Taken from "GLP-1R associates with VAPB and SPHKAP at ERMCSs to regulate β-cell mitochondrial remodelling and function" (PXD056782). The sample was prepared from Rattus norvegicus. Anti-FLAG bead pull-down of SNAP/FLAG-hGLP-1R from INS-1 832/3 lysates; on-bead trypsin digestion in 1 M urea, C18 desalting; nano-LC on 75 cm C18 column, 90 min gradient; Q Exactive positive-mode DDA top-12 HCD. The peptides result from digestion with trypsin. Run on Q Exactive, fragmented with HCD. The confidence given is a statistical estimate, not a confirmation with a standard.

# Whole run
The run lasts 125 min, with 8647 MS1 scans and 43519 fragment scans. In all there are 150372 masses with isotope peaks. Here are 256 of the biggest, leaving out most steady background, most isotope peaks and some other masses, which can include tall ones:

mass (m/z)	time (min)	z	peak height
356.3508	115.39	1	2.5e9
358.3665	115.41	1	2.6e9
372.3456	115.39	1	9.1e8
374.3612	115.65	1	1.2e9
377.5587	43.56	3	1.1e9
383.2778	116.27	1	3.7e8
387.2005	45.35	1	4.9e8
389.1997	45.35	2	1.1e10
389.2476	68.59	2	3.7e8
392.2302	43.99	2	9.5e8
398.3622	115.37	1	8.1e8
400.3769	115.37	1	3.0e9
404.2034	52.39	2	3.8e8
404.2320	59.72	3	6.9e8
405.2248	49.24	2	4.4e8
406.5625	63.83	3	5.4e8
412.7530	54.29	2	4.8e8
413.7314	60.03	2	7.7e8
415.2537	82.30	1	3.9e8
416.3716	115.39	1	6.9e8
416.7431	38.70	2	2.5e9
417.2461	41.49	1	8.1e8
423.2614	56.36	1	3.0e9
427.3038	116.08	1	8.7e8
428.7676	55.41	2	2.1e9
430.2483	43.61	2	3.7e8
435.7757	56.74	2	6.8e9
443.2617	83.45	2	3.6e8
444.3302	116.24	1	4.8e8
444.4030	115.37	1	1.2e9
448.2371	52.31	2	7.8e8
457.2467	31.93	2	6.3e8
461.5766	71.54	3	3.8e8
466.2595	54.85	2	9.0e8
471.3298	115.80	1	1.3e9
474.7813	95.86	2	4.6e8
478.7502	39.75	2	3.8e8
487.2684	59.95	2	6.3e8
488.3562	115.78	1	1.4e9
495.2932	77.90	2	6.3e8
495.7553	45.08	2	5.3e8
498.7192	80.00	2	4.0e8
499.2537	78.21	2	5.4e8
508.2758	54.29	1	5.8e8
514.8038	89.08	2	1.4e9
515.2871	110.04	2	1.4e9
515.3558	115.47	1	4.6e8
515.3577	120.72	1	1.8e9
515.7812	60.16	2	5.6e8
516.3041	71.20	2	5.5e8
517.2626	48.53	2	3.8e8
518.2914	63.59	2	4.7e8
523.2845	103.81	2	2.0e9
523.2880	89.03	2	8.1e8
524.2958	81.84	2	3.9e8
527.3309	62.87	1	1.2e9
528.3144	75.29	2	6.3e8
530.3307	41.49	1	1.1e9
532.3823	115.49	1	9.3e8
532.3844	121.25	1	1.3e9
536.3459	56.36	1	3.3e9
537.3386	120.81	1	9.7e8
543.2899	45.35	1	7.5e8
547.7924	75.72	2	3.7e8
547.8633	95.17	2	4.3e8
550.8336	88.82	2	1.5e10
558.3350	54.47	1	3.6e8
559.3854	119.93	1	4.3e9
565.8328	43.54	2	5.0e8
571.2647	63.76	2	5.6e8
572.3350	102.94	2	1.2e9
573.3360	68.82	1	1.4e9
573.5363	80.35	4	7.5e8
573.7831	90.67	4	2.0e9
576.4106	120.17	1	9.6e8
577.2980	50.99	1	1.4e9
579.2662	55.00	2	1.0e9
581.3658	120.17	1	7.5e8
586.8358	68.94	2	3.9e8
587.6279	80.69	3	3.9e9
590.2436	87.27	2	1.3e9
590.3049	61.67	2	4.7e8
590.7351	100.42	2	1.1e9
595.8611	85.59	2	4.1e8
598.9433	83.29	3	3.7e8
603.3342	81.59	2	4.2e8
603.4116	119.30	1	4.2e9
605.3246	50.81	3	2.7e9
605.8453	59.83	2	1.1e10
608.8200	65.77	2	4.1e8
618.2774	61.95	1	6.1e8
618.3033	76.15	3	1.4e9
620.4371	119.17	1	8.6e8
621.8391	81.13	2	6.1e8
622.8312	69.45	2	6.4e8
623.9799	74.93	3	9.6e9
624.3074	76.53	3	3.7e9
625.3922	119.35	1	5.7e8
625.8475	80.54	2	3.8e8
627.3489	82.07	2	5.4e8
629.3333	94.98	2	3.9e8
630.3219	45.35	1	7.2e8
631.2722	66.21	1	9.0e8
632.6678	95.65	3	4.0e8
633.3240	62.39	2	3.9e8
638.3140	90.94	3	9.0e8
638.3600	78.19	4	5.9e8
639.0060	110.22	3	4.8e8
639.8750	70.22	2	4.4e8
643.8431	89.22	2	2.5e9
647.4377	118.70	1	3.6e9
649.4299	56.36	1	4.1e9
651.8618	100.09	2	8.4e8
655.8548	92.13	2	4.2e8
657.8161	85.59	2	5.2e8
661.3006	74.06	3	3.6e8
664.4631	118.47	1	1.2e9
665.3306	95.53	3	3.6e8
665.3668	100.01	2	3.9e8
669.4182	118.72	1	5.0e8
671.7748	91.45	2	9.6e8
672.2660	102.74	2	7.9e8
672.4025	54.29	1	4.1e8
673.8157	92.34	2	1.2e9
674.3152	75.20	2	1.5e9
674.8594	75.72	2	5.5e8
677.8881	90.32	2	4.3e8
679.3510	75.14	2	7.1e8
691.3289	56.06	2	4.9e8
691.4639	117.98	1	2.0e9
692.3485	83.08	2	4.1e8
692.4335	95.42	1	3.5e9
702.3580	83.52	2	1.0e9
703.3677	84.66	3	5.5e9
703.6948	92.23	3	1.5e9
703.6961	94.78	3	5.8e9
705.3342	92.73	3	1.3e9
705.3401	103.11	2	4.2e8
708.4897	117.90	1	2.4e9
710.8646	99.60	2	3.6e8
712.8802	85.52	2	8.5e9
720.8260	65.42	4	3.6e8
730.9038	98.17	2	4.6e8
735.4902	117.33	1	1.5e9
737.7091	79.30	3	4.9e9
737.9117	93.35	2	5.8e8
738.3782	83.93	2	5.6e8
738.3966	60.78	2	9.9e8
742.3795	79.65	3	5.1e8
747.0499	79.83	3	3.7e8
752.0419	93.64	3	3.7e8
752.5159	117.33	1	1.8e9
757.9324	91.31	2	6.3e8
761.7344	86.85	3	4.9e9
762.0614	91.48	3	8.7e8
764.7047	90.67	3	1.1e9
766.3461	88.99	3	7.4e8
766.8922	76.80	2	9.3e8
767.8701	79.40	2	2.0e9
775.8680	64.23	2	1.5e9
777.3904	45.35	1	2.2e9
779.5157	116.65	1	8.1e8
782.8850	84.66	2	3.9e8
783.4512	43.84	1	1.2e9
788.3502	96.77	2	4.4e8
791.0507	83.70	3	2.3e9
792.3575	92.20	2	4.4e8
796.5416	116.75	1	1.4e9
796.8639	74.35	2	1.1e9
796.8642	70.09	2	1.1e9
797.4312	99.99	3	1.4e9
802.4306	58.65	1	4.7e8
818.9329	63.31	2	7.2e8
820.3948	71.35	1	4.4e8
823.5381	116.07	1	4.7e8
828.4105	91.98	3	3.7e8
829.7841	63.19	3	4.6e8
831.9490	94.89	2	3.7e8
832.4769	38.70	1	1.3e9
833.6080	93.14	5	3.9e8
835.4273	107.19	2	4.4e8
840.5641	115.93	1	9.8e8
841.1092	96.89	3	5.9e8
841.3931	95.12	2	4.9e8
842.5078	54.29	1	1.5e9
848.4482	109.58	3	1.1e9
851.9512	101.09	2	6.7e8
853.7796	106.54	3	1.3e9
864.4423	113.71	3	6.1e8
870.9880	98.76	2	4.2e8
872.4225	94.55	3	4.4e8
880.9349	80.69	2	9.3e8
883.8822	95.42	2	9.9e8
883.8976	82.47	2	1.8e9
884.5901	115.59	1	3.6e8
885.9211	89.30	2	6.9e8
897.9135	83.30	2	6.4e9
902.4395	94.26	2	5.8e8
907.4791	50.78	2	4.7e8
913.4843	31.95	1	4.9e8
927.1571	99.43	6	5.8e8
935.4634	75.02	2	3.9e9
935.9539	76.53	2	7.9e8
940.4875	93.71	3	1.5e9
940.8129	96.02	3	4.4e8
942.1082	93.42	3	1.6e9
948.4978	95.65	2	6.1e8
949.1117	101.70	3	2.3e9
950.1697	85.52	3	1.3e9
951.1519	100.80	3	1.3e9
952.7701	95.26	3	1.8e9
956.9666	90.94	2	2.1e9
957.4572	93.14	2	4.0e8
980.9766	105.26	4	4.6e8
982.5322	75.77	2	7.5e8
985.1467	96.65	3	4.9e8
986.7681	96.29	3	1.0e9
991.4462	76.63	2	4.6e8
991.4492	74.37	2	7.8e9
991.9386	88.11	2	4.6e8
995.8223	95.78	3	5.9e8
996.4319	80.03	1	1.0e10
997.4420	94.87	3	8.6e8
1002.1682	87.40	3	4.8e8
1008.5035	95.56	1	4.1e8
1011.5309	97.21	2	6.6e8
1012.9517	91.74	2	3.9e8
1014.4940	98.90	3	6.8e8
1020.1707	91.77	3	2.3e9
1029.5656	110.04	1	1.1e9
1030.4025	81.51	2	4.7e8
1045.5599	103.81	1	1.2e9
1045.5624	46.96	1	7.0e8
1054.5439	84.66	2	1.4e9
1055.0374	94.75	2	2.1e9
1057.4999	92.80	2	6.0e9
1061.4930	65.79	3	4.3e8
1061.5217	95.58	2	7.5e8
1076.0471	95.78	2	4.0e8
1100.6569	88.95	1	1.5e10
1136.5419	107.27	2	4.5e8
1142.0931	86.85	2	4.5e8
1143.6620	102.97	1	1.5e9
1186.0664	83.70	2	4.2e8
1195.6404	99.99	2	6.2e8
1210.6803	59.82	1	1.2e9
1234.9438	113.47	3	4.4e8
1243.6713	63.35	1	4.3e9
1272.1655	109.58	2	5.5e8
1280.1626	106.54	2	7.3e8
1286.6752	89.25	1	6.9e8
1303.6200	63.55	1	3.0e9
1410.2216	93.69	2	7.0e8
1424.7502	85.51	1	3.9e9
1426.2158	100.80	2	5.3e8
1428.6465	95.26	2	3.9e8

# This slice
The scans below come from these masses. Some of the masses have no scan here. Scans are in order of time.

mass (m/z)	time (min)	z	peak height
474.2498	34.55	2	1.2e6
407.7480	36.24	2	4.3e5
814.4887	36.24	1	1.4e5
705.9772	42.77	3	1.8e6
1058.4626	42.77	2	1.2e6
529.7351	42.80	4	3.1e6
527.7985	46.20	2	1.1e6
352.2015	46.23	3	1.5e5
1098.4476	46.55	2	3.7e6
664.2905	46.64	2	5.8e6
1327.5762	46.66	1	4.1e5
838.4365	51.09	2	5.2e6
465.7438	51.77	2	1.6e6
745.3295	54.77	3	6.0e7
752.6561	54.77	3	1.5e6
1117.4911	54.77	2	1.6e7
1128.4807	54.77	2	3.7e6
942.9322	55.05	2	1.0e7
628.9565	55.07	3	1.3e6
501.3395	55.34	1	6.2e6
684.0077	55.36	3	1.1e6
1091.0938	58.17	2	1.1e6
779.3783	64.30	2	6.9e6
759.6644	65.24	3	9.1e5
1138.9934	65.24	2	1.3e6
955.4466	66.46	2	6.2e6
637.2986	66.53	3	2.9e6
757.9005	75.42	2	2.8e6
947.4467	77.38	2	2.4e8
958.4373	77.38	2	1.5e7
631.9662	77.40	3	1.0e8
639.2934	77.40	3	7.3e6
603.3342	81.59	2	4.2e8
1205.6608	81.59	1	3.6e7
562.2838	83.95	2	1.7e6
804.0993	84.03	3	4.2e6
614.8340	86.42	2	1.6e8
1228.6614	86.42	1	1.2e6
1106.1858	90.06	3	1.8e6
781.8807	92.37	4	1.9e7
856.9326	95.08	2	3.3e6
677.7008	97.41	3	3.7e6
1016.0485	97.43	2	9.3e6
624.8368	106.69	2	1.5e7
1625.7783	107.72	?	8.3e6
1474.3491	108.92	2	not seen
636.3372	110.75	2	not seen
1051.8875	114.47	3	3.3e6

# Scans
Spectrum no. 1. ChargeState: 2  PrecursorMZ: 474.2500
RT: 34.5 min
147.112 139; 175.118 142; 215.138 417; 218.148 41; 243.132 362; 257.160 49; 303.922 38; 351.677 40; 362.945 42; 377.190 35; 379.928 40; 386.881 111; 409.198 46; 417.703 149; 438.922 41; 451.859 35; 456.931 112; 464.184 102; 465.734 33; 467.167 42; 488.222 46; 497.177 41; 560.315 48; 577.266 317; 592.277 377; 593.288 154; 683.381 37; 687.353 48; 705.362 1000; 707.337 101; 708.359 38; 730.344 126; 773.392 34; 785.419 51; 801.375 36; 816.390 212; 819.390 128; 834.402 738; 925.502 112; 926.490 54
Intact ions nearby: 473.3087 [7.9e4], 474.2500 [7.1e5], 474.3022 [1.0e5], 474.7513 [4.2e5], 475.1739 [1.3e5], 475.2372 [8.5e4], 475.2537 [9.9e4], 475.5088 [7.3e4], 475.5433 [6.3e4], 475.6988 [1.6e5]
Identified fragments: -
Interpretation: none found

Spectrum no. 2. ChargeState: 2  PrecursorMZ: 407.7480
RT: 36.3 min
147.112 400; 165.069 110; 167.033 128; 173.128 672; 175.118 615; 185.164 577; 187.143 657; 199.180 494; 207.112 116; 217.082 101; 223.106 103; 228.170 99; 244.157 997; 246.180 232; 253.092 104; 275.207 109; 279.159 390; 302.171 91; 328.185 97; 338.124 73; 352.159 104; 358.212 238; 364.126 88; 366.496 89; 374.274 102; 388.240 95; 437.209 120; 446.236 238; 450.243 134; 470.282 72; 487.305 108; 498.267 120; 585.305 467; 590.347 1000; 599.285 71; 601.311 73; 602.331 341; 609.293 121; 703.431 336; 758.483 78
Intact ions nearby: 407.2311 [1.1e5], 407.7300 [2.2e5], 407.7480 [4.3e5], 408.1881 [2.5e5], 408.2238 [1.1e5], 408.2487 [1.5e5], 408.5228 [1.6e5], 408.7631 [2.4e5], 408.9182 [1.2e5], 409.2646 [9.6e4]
Identified fragments: 175.12 y1; 185.16 a2; 244.16 y4++; 328.19 b3; 358.21 y6++; 388.24 y3; 470.28 y4-NH3; 487.31 y4; 585.31 y5-NH3; 602.33 y5
Interpretation: VIDVGRR (confidence 0.98)

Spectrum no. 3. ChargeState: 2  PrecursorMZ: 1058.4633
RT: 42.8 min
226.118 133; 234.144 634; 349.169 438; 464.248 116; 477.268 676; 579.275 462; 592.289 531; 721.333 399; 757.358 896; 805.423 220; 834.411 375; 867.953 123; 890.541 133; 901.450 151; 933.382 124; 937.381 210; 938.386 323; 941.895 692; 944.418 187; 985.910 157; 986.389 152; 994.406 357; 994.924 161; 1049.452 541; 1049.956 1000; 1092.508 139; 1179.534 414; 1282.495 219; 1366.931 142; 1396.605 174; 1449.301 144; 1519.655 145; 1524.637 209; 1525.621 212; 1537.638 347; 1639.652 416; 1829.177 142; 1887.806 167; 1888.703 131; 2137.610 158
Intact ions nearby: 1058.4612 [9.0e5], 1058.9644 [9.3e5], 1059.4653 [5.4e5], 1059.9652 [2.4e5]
Identified fragments: 234.14 y2; 349.17 y3; 464.25 b4; 477.27 y4; 579.28 b5; 592.29 y5; 721.33 y6; 834.41 y7; 933.38 b16-NH3++; 937.38 b8; 941.90 b16++; 985.91 y17-NH3++; 994.41 y17++; 1049.45 parent-H2O++; 1049.96 parent-NH3++; 1092.51 y9; 1179.53 y10; 1282.50 b11; 1519.66 y13-H2O; 1524.64 b13; 1537.64 y13; 1639.65 b14
Interpretation: KTSFDENDSEELEDKDSK (confidence 0.99)

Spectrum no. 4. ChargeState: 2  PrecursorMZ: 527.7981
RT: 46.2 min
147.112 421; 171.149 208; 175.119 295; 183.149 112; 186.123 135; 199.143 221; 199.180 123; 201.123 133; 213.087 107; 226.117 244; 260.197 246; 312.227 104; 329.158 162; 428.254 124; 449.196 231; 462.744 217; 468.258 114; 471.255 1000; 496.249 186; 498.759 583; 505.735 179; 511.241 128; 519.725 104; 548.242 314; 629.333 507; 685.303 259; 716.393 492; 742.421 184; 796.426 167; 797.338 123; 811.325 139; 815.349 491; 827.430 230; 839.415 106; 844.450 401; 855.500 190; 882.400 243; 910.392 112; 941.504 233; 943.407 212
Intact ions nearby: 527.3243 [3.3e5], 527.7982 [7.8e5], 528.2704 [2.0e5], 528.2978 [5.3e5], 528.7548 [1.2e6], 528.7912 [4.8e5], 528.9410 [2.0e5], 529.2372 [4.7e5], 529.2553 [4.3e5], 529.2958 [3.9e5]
Identified fragments: 147.11 y1; 183.15 a2; 260.20 y2; 462.74 y8-NH3++; 471.26 y8++; 716.39 y6; 827.43 y7-NH3; 844.45 y7; 941.50 y8
Interpretation: LPQAQQELK (confidence 0.99)
Probable second peptide in the scan: VVLIGGKPDR, 2+, precursor 527.32. Ions: 175.12 y1; 199.14 b2; 312.23 b3; 629.33 y6; 742.42 y7; 855.50 y8

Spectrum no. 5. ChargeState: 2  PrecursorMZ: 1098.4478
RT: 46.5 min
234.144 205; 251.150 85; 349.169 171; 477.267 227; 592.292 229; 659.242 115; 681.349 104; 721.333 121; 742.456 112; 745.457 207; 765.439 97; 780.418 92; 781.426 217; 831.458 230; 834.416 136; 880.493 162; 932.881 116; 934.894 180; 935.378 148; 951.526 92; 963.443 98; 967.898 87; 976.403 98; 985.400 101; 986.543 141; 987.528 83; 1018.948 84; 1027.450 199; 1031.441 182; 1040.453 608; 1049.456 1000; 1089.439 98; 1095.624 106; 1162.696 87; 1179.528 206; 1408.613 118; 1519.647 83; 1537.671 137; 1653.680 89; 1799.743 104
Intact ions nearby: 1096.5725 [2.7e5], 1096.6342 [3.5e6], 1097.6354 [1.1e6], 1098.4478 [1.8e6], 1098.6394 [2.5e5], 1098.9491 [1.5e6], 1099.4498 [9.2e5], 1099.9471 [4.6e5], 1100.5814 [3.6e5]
Compared with scan 3, the neutral mass is about 79.97 Da heavier. The peaks in common include that scan's y2, y3, y4, y5, y6, y7 and y10. Moved by the same mass: that scan's b5 to 659.24.
Identified fragments: 234.14 y2; 349.17 y3; 477.27 y4; 592.29 y5; 659.24 b5; 721.33 y6; 834.42 y7; 932.88 b16-H3PO4++; 934.89 y16-H3PO4++; 976.40 b17-H3PO4++; 985.40 y17-H3PO4++; 1049.46 parent-H3PO4++; 1089.44 parent-H2O++; 1179.53 y10; 1408.61 y12; 1519.65 y13-H2O; 1799.74 y15
Interpretation: KTS[Phospho]FDENDSEELEDKDSK (confidence 0.80); alternatively KT[Phospho]SFDENDSEELEDKDSK (confidence 0.15)
The peaks do not settle the modification site.

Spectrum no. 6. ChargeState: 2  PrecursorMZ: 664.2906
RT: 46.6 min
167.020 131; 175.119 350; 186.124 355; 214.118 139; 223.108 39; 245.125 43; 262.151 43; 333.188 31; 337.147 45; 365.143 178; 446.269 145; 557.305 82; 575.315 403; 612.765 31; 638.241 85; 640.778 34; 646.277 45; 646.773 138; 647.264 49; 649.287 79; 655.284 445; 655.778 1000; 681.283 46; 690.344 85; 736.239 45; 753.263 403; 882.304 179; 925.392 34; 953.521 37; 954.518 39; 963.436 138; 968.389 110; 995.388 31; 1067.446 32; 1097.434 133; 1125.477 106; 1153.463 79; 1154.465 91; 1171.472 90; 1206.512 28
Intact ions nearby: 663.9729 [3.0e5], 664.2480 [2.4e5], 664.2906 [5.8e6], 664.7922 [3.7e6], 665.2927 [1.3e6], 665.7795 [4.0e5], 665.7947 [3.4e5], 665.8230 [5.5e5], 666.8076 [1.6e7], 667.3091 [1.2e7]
Identified fragments: 175.12 y1; 186.12 a2; 214.12 b2; 245.13 y2-NH3; 262.15 y2; 333.19 y3; 337.15 a3; 365.14 b3; 446.27 y4; 557.31 y5-H2O; 575.32 y5; 638.24 b6; 655.28 parent-H2O++; 655.78 parent-NH3++; 690.34 y6; 736.24 b7-NH3; 753.26 b7; 882.30 b8; 963.44 y9; 995.39 b9; 1097.43 y10-NH3; 1153.46 b11; 1154.47 b11 13C
Interpretation: NVESGEDELASR, carrying a sodium ion in place of a proton (+21.982 Da) at an undetermined site (confidence 0.90)

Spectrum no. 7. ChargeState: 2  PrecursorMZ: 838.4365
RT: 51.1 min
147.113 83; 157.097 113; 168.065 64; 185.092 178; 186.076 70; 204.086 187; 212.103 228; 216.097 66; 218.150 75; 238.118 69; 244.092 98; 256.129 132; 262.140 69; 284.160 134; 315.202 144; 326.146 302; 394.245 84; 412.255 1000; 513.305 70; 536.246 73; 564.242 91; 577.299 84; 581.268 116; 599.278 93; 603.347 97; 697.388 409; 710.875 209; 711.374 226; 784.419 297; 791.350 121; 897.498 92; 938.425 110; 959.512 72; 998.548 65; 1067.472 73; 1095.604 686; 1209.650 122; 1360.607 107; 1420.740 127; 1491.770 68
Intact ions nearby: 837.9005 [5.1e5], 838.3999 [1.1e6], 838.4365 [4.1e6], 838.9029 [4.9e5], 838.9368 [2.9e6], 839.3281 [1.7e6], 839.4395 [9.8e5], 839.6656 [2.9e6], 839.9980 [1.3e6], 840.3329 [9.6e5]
Identified fragments: 147.11 y1; 157.10 a2; 185.09 b2; 212.10 int PN; 218.15 y2; 238.12 b3-H2O; 256.13 b3; 315.20 y3; 326.15 int PNN; 394.25 y4-H2O; 412.26 y4; 513.31 y5; 564.24 b6-NH3; 581.27 b6; 697.39 y7; 710.88 y14++; 711.37 y14++ 13C; 784.42 y8; 897.50 y9; 998.55 y10; 1095.60 y11; 1209.65 y12; 1420.74 y14; 1491.77 y15
Interpretation: SPAPNNPTLSPSTPPAK (confidence 0.99)

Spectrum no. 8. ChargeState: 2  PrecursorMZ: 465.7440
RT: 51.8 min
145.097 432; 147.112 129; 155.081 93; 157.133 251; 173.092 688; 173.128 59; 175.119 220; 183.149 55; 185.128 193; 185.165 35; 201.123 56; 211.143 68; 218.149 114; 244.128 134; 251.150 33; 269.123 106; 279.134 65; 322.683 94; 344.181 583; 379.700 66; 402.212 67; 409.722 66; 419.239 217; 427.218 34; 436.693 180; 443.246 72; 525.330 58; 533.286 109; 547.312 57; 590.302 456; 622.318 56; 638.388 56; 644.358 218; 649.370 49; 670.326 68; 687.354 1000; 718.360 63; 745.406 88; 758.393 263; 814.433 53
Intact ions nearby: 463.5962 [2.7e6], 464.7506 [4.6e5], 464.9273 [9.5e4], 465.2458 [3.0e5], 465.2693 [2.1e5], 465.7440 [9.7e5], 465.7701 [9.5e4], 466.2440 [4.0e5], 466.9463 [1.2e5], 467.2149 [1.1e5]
Identified fragments: 145.10 a2; 155.08 b2-H2O; 173.09 b2; 175.12 y1; 244.13 b3; 269.12 int PGN; 344.18 y6++; 379.70 y7++; 402.21 y3-NH3; 419.24 y3; 533.29 y4; 590.30 y5; 670.33 y6-NH3; 687.35 y6; 758.39 y7
Interpretation: TAAPGNPFR (confidence 0.99)

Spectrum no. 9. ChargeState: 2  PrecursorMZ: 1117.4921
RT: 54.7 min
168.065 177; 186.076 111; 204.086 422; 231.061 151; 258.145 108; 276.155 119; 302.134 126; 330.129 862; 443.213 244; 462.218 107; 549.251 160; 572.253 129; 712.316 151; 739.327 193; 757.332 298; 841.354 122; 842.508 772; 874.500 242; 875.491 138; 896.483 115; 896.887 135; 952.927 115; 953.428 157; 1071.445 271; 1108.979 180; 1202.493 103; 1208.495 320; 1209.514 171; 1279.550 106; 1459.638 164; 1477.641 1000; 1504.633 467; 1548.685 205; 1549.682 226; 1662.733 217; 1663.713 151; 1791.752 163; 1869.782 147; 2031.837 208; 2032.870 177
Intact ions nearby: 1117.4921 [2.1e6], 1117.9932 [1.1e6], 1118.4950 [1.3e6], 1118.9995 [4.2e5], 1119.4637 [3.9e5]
Identified fragments: 231.06 b2; 258.15 y2-H2O; 276.16 y2; 302.13 a3; 330.13 b3; 443.21 b4; 462.22 y4; 549.25 y5; 572.25 b5; 712.32 y6; 739.33 y13++; 757.33 b7; 841.35 y7; 952.93 y17++; 953.43 y17++ 13C; 1071.45 y9; 1108.98 parent-NH3++; 1208.50 y10; 1279.55 y11; 1459.64 y13-H2O; 1477.64 y13; 1504.63 b14-H2O; 1548.69 y14; 1549.68 y14 13C; 1662.73 y15; 1791.75 y16
Interpretation: DDVIENAPTAHTEEYSGEEK (confidence 0.99)

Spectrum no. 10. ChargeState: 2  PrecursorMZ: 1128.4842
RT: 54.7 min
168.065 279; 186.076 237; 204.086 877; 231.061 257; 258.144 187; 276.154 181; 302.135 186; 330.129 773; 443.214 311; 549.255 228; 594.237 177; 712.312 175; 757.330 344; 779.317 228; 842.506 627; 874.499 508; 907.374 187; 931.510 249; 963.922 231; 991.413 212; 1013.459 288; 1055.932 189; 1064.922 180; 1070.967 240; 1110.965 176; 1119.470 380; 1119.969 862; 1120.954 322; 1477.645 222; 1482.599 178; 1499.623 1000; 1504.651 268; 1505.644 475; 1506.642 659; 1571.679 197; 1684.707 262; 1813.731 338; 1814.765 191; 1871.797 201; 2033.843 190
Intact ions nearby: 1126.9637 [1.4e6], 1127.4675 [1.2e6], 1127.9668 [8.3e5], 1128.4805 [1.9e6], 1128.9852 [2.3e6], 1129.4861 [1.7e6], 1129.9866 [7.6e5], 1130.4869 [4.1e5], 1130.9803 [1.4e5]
Identified fragments: 231.06 b2; 258.14 y2-H2O; 276.15 y2; 302.14 a3; 330.13 b3; 443.21 b4; 549.26 y5; 712.31 y6; 757.33 b7; 907.37 y16++; 963.92 y17++; 1013.46 y18++; 1070.97 y19++; 1119.47 parent-H2O++; 1119.97 parent-NH3++; 1482.60 y13-NH3; 1499.62 y13; 1684.71 y15; 1813.73 y16
Interpretation: DDVIENAPTAHTEEYSGEEK, carrying a sodium ion in place of a proton (+21.982 Da) at an undetermined site (confidence 0.40)

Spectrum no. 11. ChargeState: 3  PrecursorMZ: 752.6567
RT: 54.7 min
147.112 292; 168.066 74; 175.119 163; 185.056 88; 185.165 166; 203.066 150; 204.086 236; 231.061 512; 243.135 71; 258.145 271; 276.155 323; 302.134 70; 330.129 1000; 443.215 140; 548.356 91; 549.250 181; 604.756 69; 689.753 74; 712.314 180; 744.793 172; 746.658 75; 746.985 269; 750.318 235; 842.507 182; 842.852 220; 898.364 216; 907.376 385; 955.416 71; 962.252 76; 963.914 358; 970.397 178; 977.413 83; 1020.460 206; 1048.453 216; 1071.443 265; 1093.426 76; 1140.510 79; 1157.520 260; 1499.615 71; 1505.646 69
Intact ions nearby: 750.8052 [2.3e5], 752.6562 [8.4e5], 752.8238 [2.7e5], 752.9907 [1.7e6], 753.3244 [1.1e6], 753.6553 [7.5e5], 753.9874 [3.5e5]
Identified fragments: -
Interpretation: no confident match

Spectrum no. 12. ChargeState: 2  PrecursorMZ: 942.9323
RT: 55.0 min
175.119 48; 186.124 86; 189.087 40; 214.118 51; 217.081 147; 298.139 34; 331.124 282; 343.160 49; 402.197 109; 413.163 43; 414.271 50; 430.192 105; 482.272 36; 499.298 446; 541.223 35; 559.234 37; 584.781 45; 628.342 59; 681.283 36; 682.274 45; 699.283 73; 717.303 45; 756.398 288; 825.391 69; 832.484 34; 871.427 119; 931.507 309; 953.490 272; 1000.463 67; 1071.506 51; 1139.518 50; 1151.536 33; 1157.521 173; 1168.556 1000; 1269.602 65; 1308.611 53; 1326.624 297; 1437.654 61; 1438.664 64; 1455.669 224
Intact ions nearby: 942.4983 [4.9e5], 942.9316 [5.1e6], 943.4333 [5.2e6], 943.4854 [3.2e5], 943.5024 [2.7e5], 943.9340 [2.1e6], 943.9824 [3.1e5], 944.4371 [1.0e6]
Identified fragments: 175.12 y1; 186.12 int NV-CO; 189.09 a2; 214.12 int NV; 217.08 b2; 298.14 int PAE; 331.12 b3; 343.16 int ENV; 402.20 a4; 413.16 b4-NH3; 430.19 b4; 482.27 y5-NH3; 499.30 y5; 541.22 b5-H2O; 559.23 b5; 584.78 y12++; 628.34 y6; 717.30 b7; 756.40 y8; 871.43 y9; 1000.46 y10; 1071.51 y11; 1151.54 y12-NH3; 1168.56 y12; 1269.60 y13; 1308.61 y14-H2O; 1326.62 y14; 1437.65 y15-H2O; 1438.66 y15-H2O 13C; 1455.67 y15
Interpretation: SENVEGTPAEDGAEPGGLR (confidence 0.99)

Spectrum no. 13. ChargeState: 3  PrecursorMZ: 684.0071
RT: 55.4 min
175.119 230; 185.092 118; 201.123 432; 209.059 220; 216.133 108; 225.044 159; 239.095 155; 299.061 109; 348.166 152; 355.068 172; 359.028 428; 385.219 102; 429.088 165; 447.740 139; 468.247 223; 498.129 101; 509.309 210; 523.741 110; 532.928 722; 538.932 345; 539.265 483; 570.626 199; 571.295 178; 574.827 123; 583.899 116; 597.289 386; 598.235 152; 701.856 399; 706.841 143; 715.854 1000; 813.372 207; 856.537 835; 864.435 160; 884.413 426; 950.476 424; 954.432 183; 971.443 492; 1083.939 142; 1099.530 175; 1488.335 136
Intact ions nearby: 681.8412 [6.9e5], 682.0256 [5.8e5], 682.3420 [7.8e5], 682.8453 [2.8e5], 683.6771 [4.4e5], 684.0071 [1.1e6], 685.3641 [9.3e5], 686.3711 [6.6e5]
Identified fragments: 185.09 int PS; 201.12 a2; 209.06 y2; 216.13 int SK; 385.22 b3; 706.84 b13-H2O++; 715.85 b13++; 813.37 b7; 864.44 b16++; 884.41 b8; 950.48 y9; 971.44 b9; 1099.53 b10
Interpretation: VERPDSEASKPPHPSLLSC at M+1 (confidence 0.99)

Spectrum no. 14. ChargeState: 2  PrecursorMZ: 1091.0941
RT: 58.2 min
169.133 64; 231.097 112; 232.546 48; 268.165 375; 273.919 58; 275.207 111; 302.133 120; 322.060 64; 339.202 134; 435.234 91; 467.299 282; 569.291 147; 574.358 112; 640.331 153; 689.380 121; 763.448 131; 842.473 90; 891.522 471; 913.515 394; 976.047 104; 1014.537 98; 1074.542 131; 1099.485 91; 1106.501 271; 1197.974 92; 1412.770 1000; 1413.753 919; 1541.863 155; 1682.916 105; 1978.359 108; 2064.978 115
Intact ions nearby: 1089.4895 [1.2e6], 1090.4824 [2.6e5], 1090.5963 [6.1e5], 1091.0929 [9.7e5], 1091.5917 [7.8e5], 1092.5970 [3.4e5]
Identified fragments: 231.10 b2; 268.17 int APV; 275.21 y2; 302.13 b3; 339.20 int APVA; 467.30 int PVAAK; 569.29 b6; 574.36 y5; 640.33 b7; 689.38 y6; 1014.54 y9; 1412.77 y13; 1682.92 y16
Interpretation: TEAPVAAKPLTSPLDDAEVKK at M+1 (confidence 0.99)

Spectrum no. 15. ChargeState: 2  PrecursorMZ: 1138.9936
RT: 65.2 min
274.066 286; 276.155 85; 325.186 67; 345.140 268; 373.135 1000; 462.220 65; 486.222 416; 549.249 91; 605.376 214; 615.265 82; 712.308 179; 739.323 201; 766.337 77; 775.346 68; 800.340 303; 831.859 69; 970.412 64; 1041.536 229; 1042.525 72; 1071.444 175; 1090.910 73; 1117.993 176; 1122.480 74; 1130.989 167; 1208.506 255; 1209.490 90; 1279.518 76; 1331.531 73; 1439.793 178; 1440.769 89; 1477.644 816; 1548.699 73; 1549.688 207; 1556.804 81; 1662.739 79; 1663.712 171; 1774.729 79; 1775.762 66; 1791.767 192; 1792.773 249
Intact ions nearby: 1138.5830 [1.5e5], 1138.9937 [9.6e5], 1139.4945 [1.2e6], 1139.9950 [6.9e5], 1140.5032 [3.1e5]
Relative to scan 9, the neutral mass is about 43.00 Da heavier. The peaks in common include scan 9's y6, y9, y10, y13, y13++, y14, y15 and y16. Moved by the same mass: scan 9's b2 to 274.07, b3 to 373.14, b4 to 486.22, b5 to 615.27, b7 to 800.34.
Identified fragments: 274.07 b2; 276.16 y2; 345.14 a3; 373.14 b3; 462.22 y4; 486.22 b4; 549.25 y5; 615.27 b5; 712.31 y6; 739.32 y13++; 766.34 y14-NH3++; 800.34 b7; 831.86 y15++; 970.41 y8; 1071.44 y9; 1208.51 y10; 1477.64 y13; 1548.70 y14; 1662.74 y15; 1774.73 y16-NH3; 1791.77 y16; 1792.77 y16 13C
Interpretation: [Carbamyl]-DDVIENAPTAHTEEYSGEEK (confidence 0.90)

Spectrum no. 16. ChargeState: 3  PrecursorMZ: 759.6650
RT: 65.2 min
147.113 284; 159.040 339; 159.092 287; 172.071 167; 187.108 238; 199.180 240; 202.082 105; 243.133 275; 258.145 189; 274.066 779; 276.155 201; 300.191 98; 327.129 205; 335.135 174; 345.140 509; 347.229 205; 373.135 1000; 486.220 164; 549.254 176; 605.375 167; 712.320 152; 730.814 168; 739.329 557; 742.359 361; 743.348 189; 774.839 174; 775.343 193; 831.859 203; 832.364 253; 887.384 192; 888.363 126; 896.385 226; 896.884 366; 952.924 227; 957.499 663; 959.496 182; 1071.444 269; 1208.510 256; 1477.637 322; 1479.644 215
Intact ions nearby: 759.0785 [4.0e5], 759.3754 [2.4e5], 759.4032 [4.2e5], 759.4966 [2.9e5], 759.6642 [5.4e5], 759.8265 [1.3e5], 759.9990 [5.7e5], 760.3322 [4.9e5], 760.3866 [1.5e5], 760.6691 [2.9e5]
Same neutral mass as scan 15, at another charge and at about the same time. Shared peaks include scan 15's y2, y5, y6, y9, y10, y13, y13++ and y15++.
Identified fragments: 147.11 y1; 159.04 b1; 243.13 int IE; 258.15 y2-H2O; 274.07 b2; 276.16 y2; 345.14 a3; 373.14 b3; 486.22 b4; 549.25 y5; 712.32 y6; 730.81 y13-NH3++; 739.33 y13++; 774.84 y14++; 775.34 y14++ 13C; 831.86 y15++; 832.36 y15++ 13C; 887.38 y16-H2O++; 896.39 y16++; 896.88 y16++ 13C; 952.92 y17++; 1071.44 y9; 1208.51 y10; 1477.64 y13
Interpretation: [Carbamyl]-DDVIENAPTAHTEEYSGEEK (confidence 0.90)

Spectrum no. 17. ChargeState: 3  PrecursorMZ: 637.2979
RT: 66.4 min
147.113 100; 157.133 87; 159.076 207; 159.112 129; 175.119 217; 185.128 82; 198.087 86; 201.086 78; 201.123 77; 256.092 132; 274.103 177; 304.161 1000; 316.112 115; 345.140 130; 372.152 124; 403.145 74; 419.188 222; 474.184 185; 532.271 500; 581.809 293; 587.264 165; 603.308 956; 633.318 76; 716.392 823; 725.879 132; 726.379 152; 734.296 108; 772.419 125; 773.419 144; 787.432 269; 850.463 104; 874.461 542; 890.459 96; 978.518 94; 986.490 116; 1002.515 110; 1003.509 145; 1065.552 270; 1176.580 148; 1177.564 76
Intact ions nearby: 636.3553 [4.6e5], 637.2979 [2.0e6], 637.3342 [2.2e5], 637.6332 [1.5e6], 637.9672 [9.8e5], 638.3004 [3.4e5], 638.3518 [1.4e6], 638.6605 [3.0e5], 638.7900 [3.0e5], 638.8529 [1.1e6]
Identified fragments: 157.13 int AL-CO; 159.08 b2; 175.12 y1; 185.13 int AL; 201.09 int AE; 256.09 b3-H2O; 274.10 b3; 304.16 y2; 316.11 int DAE; 345.14 b4; 403.15 int SDAE; 419.19 y3; 474.18 b5; 532.27 y4; 587.26 b6; 603.31 y5; 716.39 y6; 734.30 b7; 787.43 y7; 874.46 y8; 1002.52 y9; 1176.58 y11
Interpretation: ASDAEIM[Oxidation]SSQSALALDER (confidence 0.99)

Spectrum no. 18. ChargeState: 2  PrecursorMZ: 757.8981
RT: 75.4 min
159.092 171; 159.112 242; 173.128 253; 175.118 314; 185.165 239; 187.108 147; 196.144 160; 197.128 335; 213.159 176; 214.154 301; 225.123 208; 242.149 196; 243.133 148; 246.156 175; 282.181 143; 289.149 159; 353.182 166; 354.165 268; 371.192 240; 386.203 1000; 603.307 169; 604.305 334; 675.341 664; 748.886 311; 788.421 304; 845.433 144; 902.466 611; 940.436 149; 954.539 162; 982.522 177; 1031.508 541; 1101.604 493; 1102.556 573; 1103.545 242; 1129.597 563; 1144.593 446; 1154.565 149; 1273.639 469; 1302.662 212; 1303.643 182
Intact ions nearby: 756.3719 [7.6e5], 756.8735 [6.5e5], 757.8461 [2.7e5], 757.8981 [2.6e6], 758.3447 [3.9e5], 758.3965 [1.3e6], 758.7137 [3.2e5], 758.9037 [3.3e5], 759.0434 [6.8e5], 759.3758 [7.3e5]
Identified fragments: 175.12 y1; 214.15 a2; 225.12 b2-NH3; 242.15 b2; 243.13 int LE; 246.16 y2; 353.18 b3-H2O; 354.17 b3-NH3; 371.19 b3; 386.20 y7-NH3++; 604.31 y5; 675.34 y6; 748.89 parent-H2O++; 788.42 y7; 902.47 y8; 1031.51 y9; 1144.59 y10; 1273.64 y11
Interpretation: QLELENLATQEAR (confidence 0.90)

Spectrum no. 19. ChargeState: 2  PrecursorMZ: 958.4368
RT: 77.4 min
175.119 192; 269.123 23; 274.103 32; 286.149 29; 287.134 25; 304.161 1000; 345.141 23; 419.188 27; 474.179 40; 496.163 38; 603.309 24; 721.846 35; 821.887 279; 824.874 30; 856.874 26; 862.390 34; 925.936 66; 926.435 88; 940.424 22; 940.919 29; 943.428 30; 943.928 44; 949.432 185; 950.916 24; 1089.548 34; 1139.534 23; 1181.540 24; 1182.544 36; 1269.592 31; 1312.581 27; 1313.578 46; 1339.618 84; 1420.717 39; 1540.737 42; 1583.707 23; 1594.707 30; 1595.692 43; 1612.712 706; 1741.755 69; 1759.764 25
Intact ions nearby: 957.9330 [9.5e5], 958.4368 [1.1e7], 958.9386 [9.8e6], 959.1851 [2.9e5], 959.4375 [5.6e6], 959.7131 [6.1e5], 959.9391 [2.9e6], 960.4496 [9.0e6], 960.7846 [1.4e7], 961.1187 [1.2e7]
Identified fragments: 175.12 y1; 274.10 b3; 286.15 y2-H2O; 287.13 y2-NH3; 304.16 y2; 345.14 b4; 419.19 y3; 496.16 b5; 603.31 y5; 821.89 y15++; 949.43 parent-H2O++; 1089.55 y10; 1420.72 y13; 1594.71 b16-H2O; 1595.69 b16-NH3; 1612.71 b16; 1741.76 b17
Interpretation: ASDAEIMSSQSALALDER, carrying a sodium ion in place of a proton (+21.982 Da) at an undetermined site (confidence 0.40)

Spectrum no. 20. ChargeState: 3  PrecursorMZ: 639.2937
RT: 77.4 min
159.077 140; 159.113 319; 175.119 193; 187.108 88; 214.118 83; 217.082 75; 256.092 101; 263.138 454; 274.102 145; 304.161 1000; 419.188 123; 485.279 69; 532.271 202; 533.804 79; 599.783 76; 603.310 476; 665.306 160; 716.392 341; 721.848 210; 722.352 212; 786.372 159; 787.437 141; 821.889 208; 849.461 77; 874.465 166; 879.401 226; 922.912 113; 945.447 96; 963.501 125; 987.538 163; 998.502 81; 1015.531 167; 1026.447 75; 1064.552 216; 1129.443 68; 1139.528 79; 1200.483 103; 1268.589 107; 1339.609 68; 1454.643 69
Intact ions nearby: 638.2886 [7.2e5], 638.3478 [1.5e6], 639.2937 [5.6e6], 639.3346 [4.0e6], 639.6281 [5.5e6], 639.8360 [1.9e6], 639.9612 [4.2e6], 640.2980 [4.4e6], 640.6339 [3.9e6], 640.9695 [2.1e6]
Identified fragments: -
Interpretation: unknown

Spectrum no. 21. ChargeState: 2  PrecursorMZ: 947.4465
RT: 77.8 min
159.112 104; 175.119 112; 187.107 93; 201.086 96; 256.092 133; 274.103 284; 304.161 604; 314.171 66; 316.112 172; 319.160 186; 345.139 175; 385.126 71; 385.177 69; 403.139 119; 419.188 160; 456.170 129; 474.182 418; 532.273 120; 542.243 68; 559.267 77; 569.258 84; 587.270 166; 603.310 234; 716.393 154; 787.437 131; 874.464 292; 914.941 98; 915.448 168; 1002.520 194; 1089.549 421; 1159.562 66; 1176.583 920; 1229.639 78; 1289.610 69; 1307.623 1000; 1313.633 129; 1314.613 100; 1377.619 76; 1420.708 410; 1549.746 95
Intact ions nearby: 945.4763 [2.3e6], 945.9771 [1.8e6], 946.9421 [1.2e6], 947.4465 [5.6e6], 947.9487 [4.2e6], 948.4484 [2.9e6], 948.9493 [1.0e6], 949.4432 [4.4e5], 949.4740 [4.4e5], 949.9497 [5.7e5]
Compared with scan 17, the neutral mass is about 15.99 Da lighter. The peaks in common include scan 17's y3, y4, y5, y6, y7, y8, y9 and y11.
Identified fragments: 175.12 y1; 201.09 int AE; 256.09 b3-H2O; 274.10 b3; 304.16 y2; 314.17 int AEI; 316.11 int DAE; 345.14 b4; 419.19 y3; 456.17 b5-H2O; 474.18 b5; 532.27 y4; 569.26 b6-H2O; 587.27 b6; 603.31 y5; 716.39 y6; 787.44 y7; 874.46 y8; 1002.52 y9; 1089.55 y10; 1159.56 y11-NH3; 1176.58 y11; 1289.61 y12-H2O; 1307.62 y12; 1420.71 y13; 1549.75 y14
Interpretation: ASDAEIMSSQSALALDER (confidence 0.99)

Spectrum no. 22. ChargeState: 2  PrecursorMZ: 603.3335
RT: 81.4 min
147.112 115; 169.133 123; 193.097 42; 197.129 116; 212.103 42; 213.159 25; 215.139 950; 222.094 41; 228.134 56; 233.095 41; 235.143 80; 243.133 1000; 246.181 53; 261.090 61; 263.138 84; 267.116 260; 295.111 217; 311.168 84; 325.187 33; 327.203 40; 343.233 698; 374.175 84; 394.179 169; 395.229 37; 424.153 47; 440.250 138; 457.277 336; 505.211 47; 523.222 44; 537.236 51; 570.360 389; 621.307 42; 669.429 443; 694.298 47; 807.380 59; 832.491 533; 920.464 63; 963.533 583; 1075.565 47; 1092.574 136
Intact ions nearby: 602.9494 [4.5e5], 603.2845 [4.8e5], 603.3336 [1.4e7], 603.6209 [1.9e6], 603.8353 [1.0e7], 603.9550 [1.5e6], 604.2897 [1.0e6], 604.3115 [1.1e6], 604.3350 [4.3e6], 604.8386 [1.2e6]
Identified fragments: 147.11 y1; 169.13 int PV-CO; 197.13 int PV; 212.10 int NP; 213.16 int VL; 215.14 a2; 228.13 int LN; 233.10 int EM-CO; 235.14 int YV-CO; 243.13 b2; 246.18 y2; 261.09 int EM; 263.14 int YV; 267.12 int MY-CO; 295.11 int MY; 311.17 int NPV; 325.19 int LNP; 327.20 int VLN; 343.23 y3; 374.18 b3; 394.18 int MYV; 424.15 int EMY; 440.25 y4-NH3; 457.28 y4; 523.22 int EMYV; 537.24 b4; 570.36 y5; 669.43 y6; 832.49 y7; 963.53 y8; 1092.57 y9
Interpretation: LEMYVLNPVK (confidence 0.99)

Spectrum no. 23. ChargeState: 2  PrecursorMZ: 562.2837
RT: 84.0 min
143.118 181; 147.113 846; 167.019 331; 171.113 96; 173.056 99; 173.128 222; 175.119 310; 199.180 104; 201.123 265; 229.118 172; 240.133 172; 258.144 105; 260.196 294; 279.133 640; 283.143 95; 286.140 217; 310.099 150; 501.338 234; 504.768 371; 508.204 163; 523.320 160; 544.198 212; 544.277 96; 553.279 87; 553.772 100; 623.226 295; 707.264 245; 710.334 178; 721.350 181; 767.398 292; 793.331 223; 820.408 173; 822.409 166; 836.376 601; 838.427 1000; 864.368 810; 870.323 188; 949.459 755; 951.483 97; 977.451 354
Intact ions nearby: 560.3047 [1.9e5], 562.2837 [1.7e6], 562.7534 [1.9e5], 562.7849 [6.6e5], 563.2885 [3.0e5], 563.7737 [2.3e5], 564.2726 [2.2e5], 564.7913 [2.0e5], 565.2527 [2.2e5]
Identified fragments: 143.12 int GL-CO; 147.11 y1; 171.11 int GL; 173.06 b2; 201.12 int DL-CO; 229.12 int DL; 258.14 a3; 260.20 y2; 286.14 b3; 501.34 y5; 504.77 y10++; 508.20 b5; 553.28 parent-H2O++; 553.77 parent-NH3++; 623.23 b6; 767.40 y7; 793.33 b8; 820.41 y8-H2O; 836.38 a9; 838.43 y8; 864.37 b9; 949.46 a10; 977.45 b10
Interpretation: DGLAEDLGALK with a sodium ion in place of a proton (+21.982 Da) (unlocalised) (confidence 0.90)

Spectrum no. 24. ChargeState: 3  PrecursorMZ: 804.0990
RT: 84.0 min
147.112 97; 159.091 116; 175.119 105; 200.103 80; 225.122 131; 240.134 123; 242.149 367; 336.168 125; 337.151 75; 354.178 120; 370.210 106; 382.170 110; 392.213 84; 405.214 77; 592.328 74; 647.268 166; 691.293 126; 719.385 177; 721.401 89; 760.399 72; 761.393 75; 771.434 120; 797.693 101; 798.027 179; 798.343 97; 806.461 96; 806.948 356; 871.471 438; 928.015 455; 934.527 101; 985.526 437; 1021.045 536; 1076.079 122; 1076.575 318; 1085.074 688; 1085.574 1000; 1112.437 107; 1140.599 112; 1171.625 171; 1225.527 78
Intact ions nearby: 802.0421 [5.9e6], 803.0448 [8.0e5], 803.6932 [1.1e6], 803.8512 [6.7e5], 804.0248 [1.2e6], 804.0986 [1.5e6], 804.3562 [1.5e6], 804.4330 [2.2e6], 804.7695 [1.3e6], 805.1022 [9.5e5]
Identified fragments: 175.12 y1; 200.10 int QA; 225.12 b2-NH3; 242.15 b2; 370.21 b3; 719.39 y6; 771.43 y13++; 806.95 y14++; 871.47 y15++; 928.02 y16++; 985.53 y17++; 1021.05 y18++; 1076.08 y19-H2O++; 1085.07 y19++; 1085.57 y19++ 13C; 1140.60 y20-NH3++; 1171.63 y10
Interpretation: LQQADIEATLRPNLQPLGNYR (confidence 0.99)

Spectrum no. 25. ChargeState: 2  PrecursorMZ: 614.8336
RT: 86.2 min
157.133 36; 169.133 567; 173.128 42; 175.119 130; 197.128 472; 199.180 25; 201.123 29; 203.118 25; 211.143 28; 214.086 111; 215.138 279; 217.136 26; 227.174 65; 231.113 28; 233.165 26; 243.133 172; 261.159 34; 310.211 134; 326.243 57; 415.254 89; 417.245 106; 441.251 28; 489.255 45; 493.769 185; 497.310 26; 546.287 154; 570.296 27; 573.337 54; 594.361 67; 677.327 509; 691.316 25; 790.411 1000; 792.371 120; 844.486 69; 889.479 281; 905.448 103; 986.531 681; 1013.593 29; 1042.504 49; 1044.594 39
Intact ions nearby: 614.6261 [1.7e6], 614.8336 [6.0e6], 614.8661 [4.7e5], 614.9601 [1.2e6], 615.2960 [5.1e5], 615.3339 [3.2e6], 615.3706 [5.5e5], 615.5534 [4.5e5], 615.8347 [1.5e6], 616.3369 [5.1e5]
Identified fragments: 169.13 int PV-CO; 175.12 y1; 197.13 int PV; 215.14 a2; 243.13 b2; 310.21 int PVI; 417.25 y3; 441.25 int PVIM; 493.77 y8++; 546.29 y4; 570.30 int PVIME; 677.33 y5; 790.41 y6; 889.48 y7; 986.53 y8
Interpretation: LEPVIMELER (confidence 0.99)

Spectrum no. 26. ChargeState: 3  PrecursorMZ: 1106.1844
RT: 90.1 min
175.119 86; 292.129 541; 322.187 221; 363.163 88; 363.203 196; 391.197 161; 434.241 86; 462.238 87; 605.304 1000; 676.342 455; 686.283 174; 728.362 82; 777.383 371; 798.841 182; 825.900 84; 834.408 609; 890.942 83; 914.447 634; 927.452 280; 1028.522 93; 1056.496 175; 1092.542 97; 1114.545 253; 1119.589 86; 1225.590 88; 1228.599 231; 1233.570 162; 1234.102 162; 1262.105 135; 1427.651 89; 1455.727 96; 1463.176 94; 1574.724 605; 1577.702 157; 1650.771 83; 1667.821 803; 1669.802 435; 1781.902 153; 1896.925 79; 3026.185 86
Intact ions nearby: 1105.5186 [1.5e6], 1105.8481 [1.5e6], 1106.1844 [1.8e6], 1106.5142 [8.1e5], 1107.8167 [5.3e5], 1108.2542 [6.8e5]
Identified fragments: 175.12 y1; 292.13 b3; 322.19 y2; 363.20 a4; 391.20 b4; 434.24 a5; 462.24 b5; 605.30 y5; 676.34 y6; 728.36 y13++; 777.38 y7; 825.90 y15-NH3++; 834.41 y15++; 890.94 y16++; 914.45 y8; 1056.50 y19++; 1114.55 y10; 1228.60 y11; 1233.57 y22++; 1262.11 y23++; 1427.65 y26++; 1455.73 y13; 1463.18 y27++; 1650.77 y15-NH3; 1667.82 y15
Interpretation: AGYVASEN[Deamidated]GPWATDDIPDNLNSIHTAPGEFR at M+1 (confidence 0.60); alternatively AGYVASENGPWATDDIPDNLNSIHTAPGEFR at M+2 (confidence 0.30)
Either deamidation, or the instrument picked a heavier isotope.

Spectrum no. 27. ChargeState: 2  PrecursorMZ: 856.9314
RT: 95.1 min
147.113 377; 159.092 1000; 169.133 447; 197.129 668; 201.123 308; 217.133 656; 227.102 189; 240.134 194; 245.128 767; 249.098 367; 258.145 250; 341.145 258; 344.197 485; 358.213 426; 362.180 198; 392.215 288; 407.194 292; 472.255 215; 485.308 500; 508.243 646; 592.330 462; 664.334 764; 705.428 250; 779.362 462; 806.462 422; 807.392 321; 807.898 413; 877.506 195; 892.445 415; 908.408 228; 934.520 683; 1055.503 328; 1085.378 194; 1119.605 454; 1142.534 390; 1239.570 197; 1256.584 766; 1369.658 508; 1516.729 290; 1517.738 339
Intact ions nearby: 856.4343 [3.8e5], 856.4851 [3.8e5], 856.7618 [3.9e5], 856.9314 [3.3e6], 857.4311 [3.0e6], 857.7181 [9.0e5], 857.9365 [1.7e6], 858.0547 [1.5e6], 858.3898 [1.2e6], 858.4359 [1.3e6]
Identified fragments: 147.11 y1; 169.13 a2; 197.13 b2; 201.12 int VT; 217.13 int PF-CO; 245.13 int PF; 258.15 y2-H2O; 344.20 b3; 358.21 int PFL; 407.19 y3; 472.26 int PFLN; 508.24 y4; 664.33 y6; 779.36 y7; 807.39 y14++; 807.90 y14++ 13C; 892.45 y8; 1055.50 y9; 1142.53 y10; 1239.57 y11-NH3; 1256.58 y11; 1369.66 y12; 1516.73 y13; 1517.74 y13 13C
Interpretation: VPFLNSYIDGVTMEK (confidence 0.99)

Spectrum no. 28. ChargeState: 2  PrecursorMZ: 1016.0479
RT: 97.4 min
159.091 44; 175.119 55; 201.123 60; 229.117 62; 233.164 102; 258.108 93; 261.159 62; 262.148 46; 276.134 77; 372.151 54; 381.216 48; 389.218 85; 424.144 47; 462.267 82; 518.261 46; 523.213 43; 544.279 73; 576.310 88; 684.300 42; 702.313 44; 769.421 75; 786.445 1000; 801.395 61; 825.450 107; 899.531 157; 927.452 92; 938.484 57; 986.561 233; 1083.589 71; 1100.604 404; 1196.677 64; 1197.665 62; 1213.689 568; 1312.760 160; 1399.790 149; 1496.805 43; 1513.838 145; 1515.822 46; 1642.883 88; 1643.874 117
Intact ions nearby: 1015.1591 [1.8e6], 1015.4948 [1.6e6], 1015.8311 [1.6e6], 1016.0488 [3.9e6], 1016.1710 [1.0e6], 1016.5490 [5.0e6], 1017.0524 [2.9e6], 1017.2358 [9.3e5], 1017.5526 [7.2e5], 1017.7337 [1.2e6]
Identified fragments: 175.12 y1; 201.12 int SL; 233.16 a2; 258.11 int QE; 261.16 b2; 262.15 y2; 276.13 int FQ; 372.15 int QEN; 389.22 b3; 462.27 y4; 518.26 b4; 576.31 y5; 702.31 b6-NH3; 769.42 y7-NH3; 786.45 y7; 899.53 y8; 986.56 y9; 1083.59 y10-NH3; 1100.60 y10; 1213.69 y11; 1312.76 y12; 1399.79 y13; 1496.81 y14-NH3; 1513.84 y14; 1642.88 y15; 1643.87 y15 13C
Interpretation: LFQENSVLNSLPLNSLSR (confidence 0.99)

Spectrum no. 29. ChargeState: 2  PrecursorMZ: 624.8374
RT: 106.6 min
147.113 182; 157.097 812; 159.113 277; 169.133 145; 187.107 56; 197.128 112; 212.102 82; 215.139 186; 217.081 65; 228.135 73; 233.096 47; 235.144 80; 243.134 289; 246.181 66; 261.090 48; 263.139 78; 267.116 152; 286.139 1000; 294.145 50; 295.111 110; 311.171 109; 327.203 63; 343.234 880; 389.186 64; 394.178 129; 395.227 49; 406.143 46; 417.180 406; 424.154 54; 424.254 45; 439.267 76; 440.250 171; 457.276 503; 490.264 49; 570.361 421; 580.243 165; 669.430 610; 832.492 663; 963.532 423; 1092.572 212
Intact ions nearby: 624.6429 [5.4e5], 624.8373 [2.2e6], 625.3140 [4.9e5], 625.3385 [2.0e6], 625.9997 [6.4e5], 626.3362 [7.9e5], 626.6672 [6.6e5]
Against scan 22, the neutral mass is about 43.01 Da heavier. Shared peaks include that scan's y2, y3, y4, y5, y6, y7, y8 and y9. Shifted by that mass: scan 22's b2 to 286.14, b3 to 417.18, b4 to 580.24.
Identified fragments: 147.11 y1; 157.10 b1; 169.13 int PV-CO; 197.13 int PV; 212.10 int NP; 228.14 int LN; 233.10 int EM-CO; 235.14 int YV-CO; 246.18 y2; 261.09 int EM; 263.14 int YV; 267.12 int MY-CO; 286.14 b2; 295.11 int MY; 311.17 int NPV; 327.20 int VLN; 343.23 y3; 389.19 a3; 394.18 int MYV; 406.14 int EMY-H2O; 417.18 b3; 424.15 int EMY; 424.25 int VLNP; 439.27 y4-H2O; 440.25 y4-NH3; 457.28 y4; 490.26 int YVLN; 570.36 y5; 580.24 b4; 669.43 y6; 832.49 y7; 963.53 y8; 1092.57 y9
Interpretation: [Carbamyl]-LEMYVLNPVK (confidence 0.90)

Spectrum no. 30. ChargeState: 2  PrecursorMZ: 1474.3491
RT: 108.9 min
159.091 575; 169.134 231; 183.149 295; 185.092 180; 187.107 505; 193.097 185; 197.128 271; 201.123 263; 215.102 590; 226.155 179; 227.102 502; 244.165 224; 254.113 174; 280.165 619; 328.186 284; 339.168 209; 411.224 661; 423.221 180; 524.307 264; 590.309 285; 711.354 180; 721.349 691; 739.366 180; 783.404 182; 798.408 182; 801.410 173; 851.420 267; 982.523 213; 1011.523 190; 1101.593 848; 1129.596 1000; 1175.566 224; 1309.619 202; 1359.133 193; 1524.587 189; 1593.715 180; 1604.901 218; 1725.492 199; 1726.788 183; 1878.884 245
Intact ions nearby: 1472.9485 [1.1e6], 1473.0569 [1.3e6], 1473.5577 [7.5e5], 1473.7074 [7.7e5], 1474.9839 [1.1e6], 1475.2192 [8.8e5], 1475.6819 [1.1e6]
Identified fragments: -
Interpretation: no reliable match

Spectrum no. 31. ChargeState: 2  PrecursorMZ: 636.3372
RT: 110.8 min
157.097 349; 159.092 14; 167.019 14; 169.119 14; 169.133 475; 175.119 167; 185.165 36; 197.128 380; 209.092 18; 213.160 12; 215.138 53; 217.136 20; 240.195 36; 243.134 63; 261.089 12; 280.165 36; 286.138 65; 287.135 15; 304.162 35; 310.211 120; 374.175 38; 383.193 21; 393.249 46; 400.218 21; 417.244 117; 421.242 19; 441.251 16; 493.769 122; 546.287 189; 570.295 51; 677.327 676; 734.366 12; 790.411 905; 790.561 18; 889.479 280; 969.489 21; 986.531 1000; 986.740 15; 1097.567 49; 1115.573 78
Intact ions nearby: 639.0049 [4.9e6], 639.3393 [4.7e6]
Against scan 25, this peptide measures about 43.01 Da heavier. Recurring here: scan 25's y1, y3, y4, y5, y6, y7, y8 and y8++. Moved by the same mass: scan 25's b2 to 286.14.
Identified fragments: 157.10 b1; 169.13 int PV-CO; 175.12 y1; 185.17 int VI-CO; 197.13 int PV; 213.16 int VI; 215.14 int EL-CO; 243.13 int EL; 261.09 int ME; 286.14 b2; 287.14 y2-NH3; 304.16 y2; 310.21 int PVI; 374.18 int IME; 383.19 b3; 400.22 y3-NH3; 417.24 y3; 441.25 int PVIM; 493.77 y8++; 546.29 y4; 570.30 int PVIME; 677.33 y5; 790.41 y6; 889.48 y7; 986.53 y8; 1115.57 y9
Interpretation: [Carbamyl]-LEPVIMELER (confidence 0.90)

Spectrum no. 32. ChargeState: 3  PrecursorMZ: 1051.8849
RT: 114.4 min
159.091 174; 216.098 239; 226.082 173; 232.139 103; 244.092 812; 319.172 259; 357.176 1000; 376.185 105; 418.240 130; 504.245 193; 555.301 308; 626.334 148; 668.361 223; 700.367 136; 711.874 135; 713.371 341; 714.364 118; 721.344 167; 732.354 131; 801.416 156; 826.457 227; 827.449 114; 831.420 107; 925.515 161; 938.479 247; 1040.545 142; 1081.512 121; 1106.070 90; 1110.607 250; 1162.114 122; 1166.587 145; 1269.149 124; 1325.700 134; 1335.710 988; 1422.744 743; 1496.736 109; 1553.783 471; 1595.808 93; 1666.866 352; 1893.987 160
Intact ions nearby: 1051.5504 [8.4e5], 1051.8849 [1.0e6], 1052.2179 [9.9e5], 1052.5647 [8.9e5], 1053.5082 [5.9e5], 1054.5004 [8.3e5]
Identified fragments: 216.10 a2; 226.08 b2-H2O; 232.14 y2; 244.09 b2; 319.17 y3; 357.18 b3; 376.19 int FLD; 418.24 y4; 504.25 b4; 555.30 y5; 626.33 y6; 668.36 y13++; 711.87 y14++; 713.37 y7; 732.35 b6; 826.46 y8; 831.42 b7; 925.52 y9; 1040.55 y20++; 1110.61 y11; 1335.71 y13; 1422.74 y14; 1553.78 y15; 1666.87 y16; 1893.99 y18
Interpretation: NELFLDVLESVNLLMSPQGQVLSAHVSGR at M+1 (confidence 0.25); alternatively NELFLDVLESVN[Deamidated]LLMSPQGQVLSAHVSGR (confidence 0.10)
Either deamidation, or the instrument picked a heavier isotope.

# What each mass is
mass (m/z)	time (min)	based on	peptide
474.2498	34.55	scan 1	unknown
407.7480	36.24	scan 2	VIDVGRR
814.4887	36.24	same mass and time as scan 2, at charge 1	VIDVGRR
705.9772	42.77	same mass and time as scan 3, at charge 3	KTSFDENDSEELEDKDSK
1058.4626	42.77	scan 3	KTSFDENDSEELEDKDSK
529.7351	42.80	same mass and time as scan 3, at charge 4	KTSFDENDSEELEDKDSK
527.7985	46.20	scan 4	LPQAQQELK
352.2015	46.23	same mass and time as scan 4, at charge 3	LPQAQQELK
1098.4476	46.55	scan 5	KTS[Phospho]FDENDSEELEDKDSK (site uncertain)
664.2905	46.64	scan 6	NVESGEDELASR plus a sodium ion in place of a proton (+21.982 Da), site not determined
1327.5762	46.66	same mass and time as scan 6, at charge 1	NVESGEDELASR, carrying a sodium ion in place of a proton (+21.982 Da) at an undetermined site
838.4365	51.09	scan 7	SPAPNNPTLSPSTPPAK
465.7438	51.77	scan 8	TAAPGNPFR
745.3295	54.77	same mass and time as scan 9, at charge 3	DDVIENAPTAHTEEYSGEEK
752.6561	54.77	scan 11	unknown
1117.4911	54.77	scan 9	DDVIENAPTAHTEEYSGEEK
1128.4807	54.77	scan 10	DDVIENAPTAHTEEYSGEEK + a sodium ion in place of a proton (+21.982 Da) (site open) (only a guess)
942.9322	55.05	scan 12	SENVEGTPAEDGAEPGGLR
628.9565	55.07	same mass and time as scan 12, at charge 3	SENVEGTPAEDGAEPGGLR
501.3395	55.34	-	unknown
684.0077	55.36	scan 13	VERPDSEASKPPHPSLLSC at M+1
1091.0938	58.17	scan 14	TEAPVAAKPLTSPLDDAEVKK at M+1
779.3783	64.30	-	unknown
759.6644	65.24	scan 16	[Carbamyl]-DDVIENAPTAHTEEYSGEEK
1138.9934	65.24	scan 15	[Carbamyl]-DDVIENAPTAHTEEYSGEEK
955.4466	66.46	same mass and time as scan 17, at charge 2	ASDAEIM[Oxidation]SSQSALALDER
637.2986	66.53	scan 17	ASDAEIM[Oxidation]SSQSALALDER
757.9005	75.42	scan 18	QLELENLATQEAR
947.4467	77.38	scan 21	ASDAEIMSSQSALALDER
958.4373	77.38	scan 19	ASDAEIMSSQSALALDER plus a sodium ion in place of a proton (+21.982 Da), site not determined (only a guess)
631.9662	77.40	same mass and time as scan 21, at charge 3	ASDAEIMSSQSALALDER
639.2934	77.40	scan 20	unknown
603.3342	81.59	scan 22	LEMYVLNPVK
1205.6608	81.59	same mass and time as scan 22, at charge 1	LEMYVLNPVK
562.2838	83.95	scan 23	DGLAEDLGALK + a sodium ion in place of a proton (+21.982 Da) (site open)
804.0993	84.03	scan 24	LQQADIEATLRPNLQPLGNYR
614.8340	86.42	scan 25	LEPVIMELER
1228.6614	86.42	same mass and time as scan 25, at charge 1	LEPVIMELER
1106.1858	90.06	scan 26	AGYVASEN[Deamidated]GPWATDDIPDNLNSIHTAPGEFR at M+1 (uncertain)
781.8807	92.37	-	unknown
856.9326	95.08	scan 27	VPFLNSYIDGVTMEK
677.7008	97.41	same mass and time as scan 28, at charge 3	LFQENSVLNSLPLNSLSR
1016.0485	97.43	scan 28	LFQENSVLNSLPLNSLSR
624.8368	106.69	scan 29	[Carbamyl]-LEMYVLNPVK
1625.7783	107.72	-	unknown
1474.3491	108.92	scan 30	unknown
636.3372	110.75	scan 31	[Carbamyl]-LEPVIMELER
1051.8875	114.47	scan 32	NELFLDVLESVNLLMSPQGQVLSAHVSGR at M+1 (only a guess)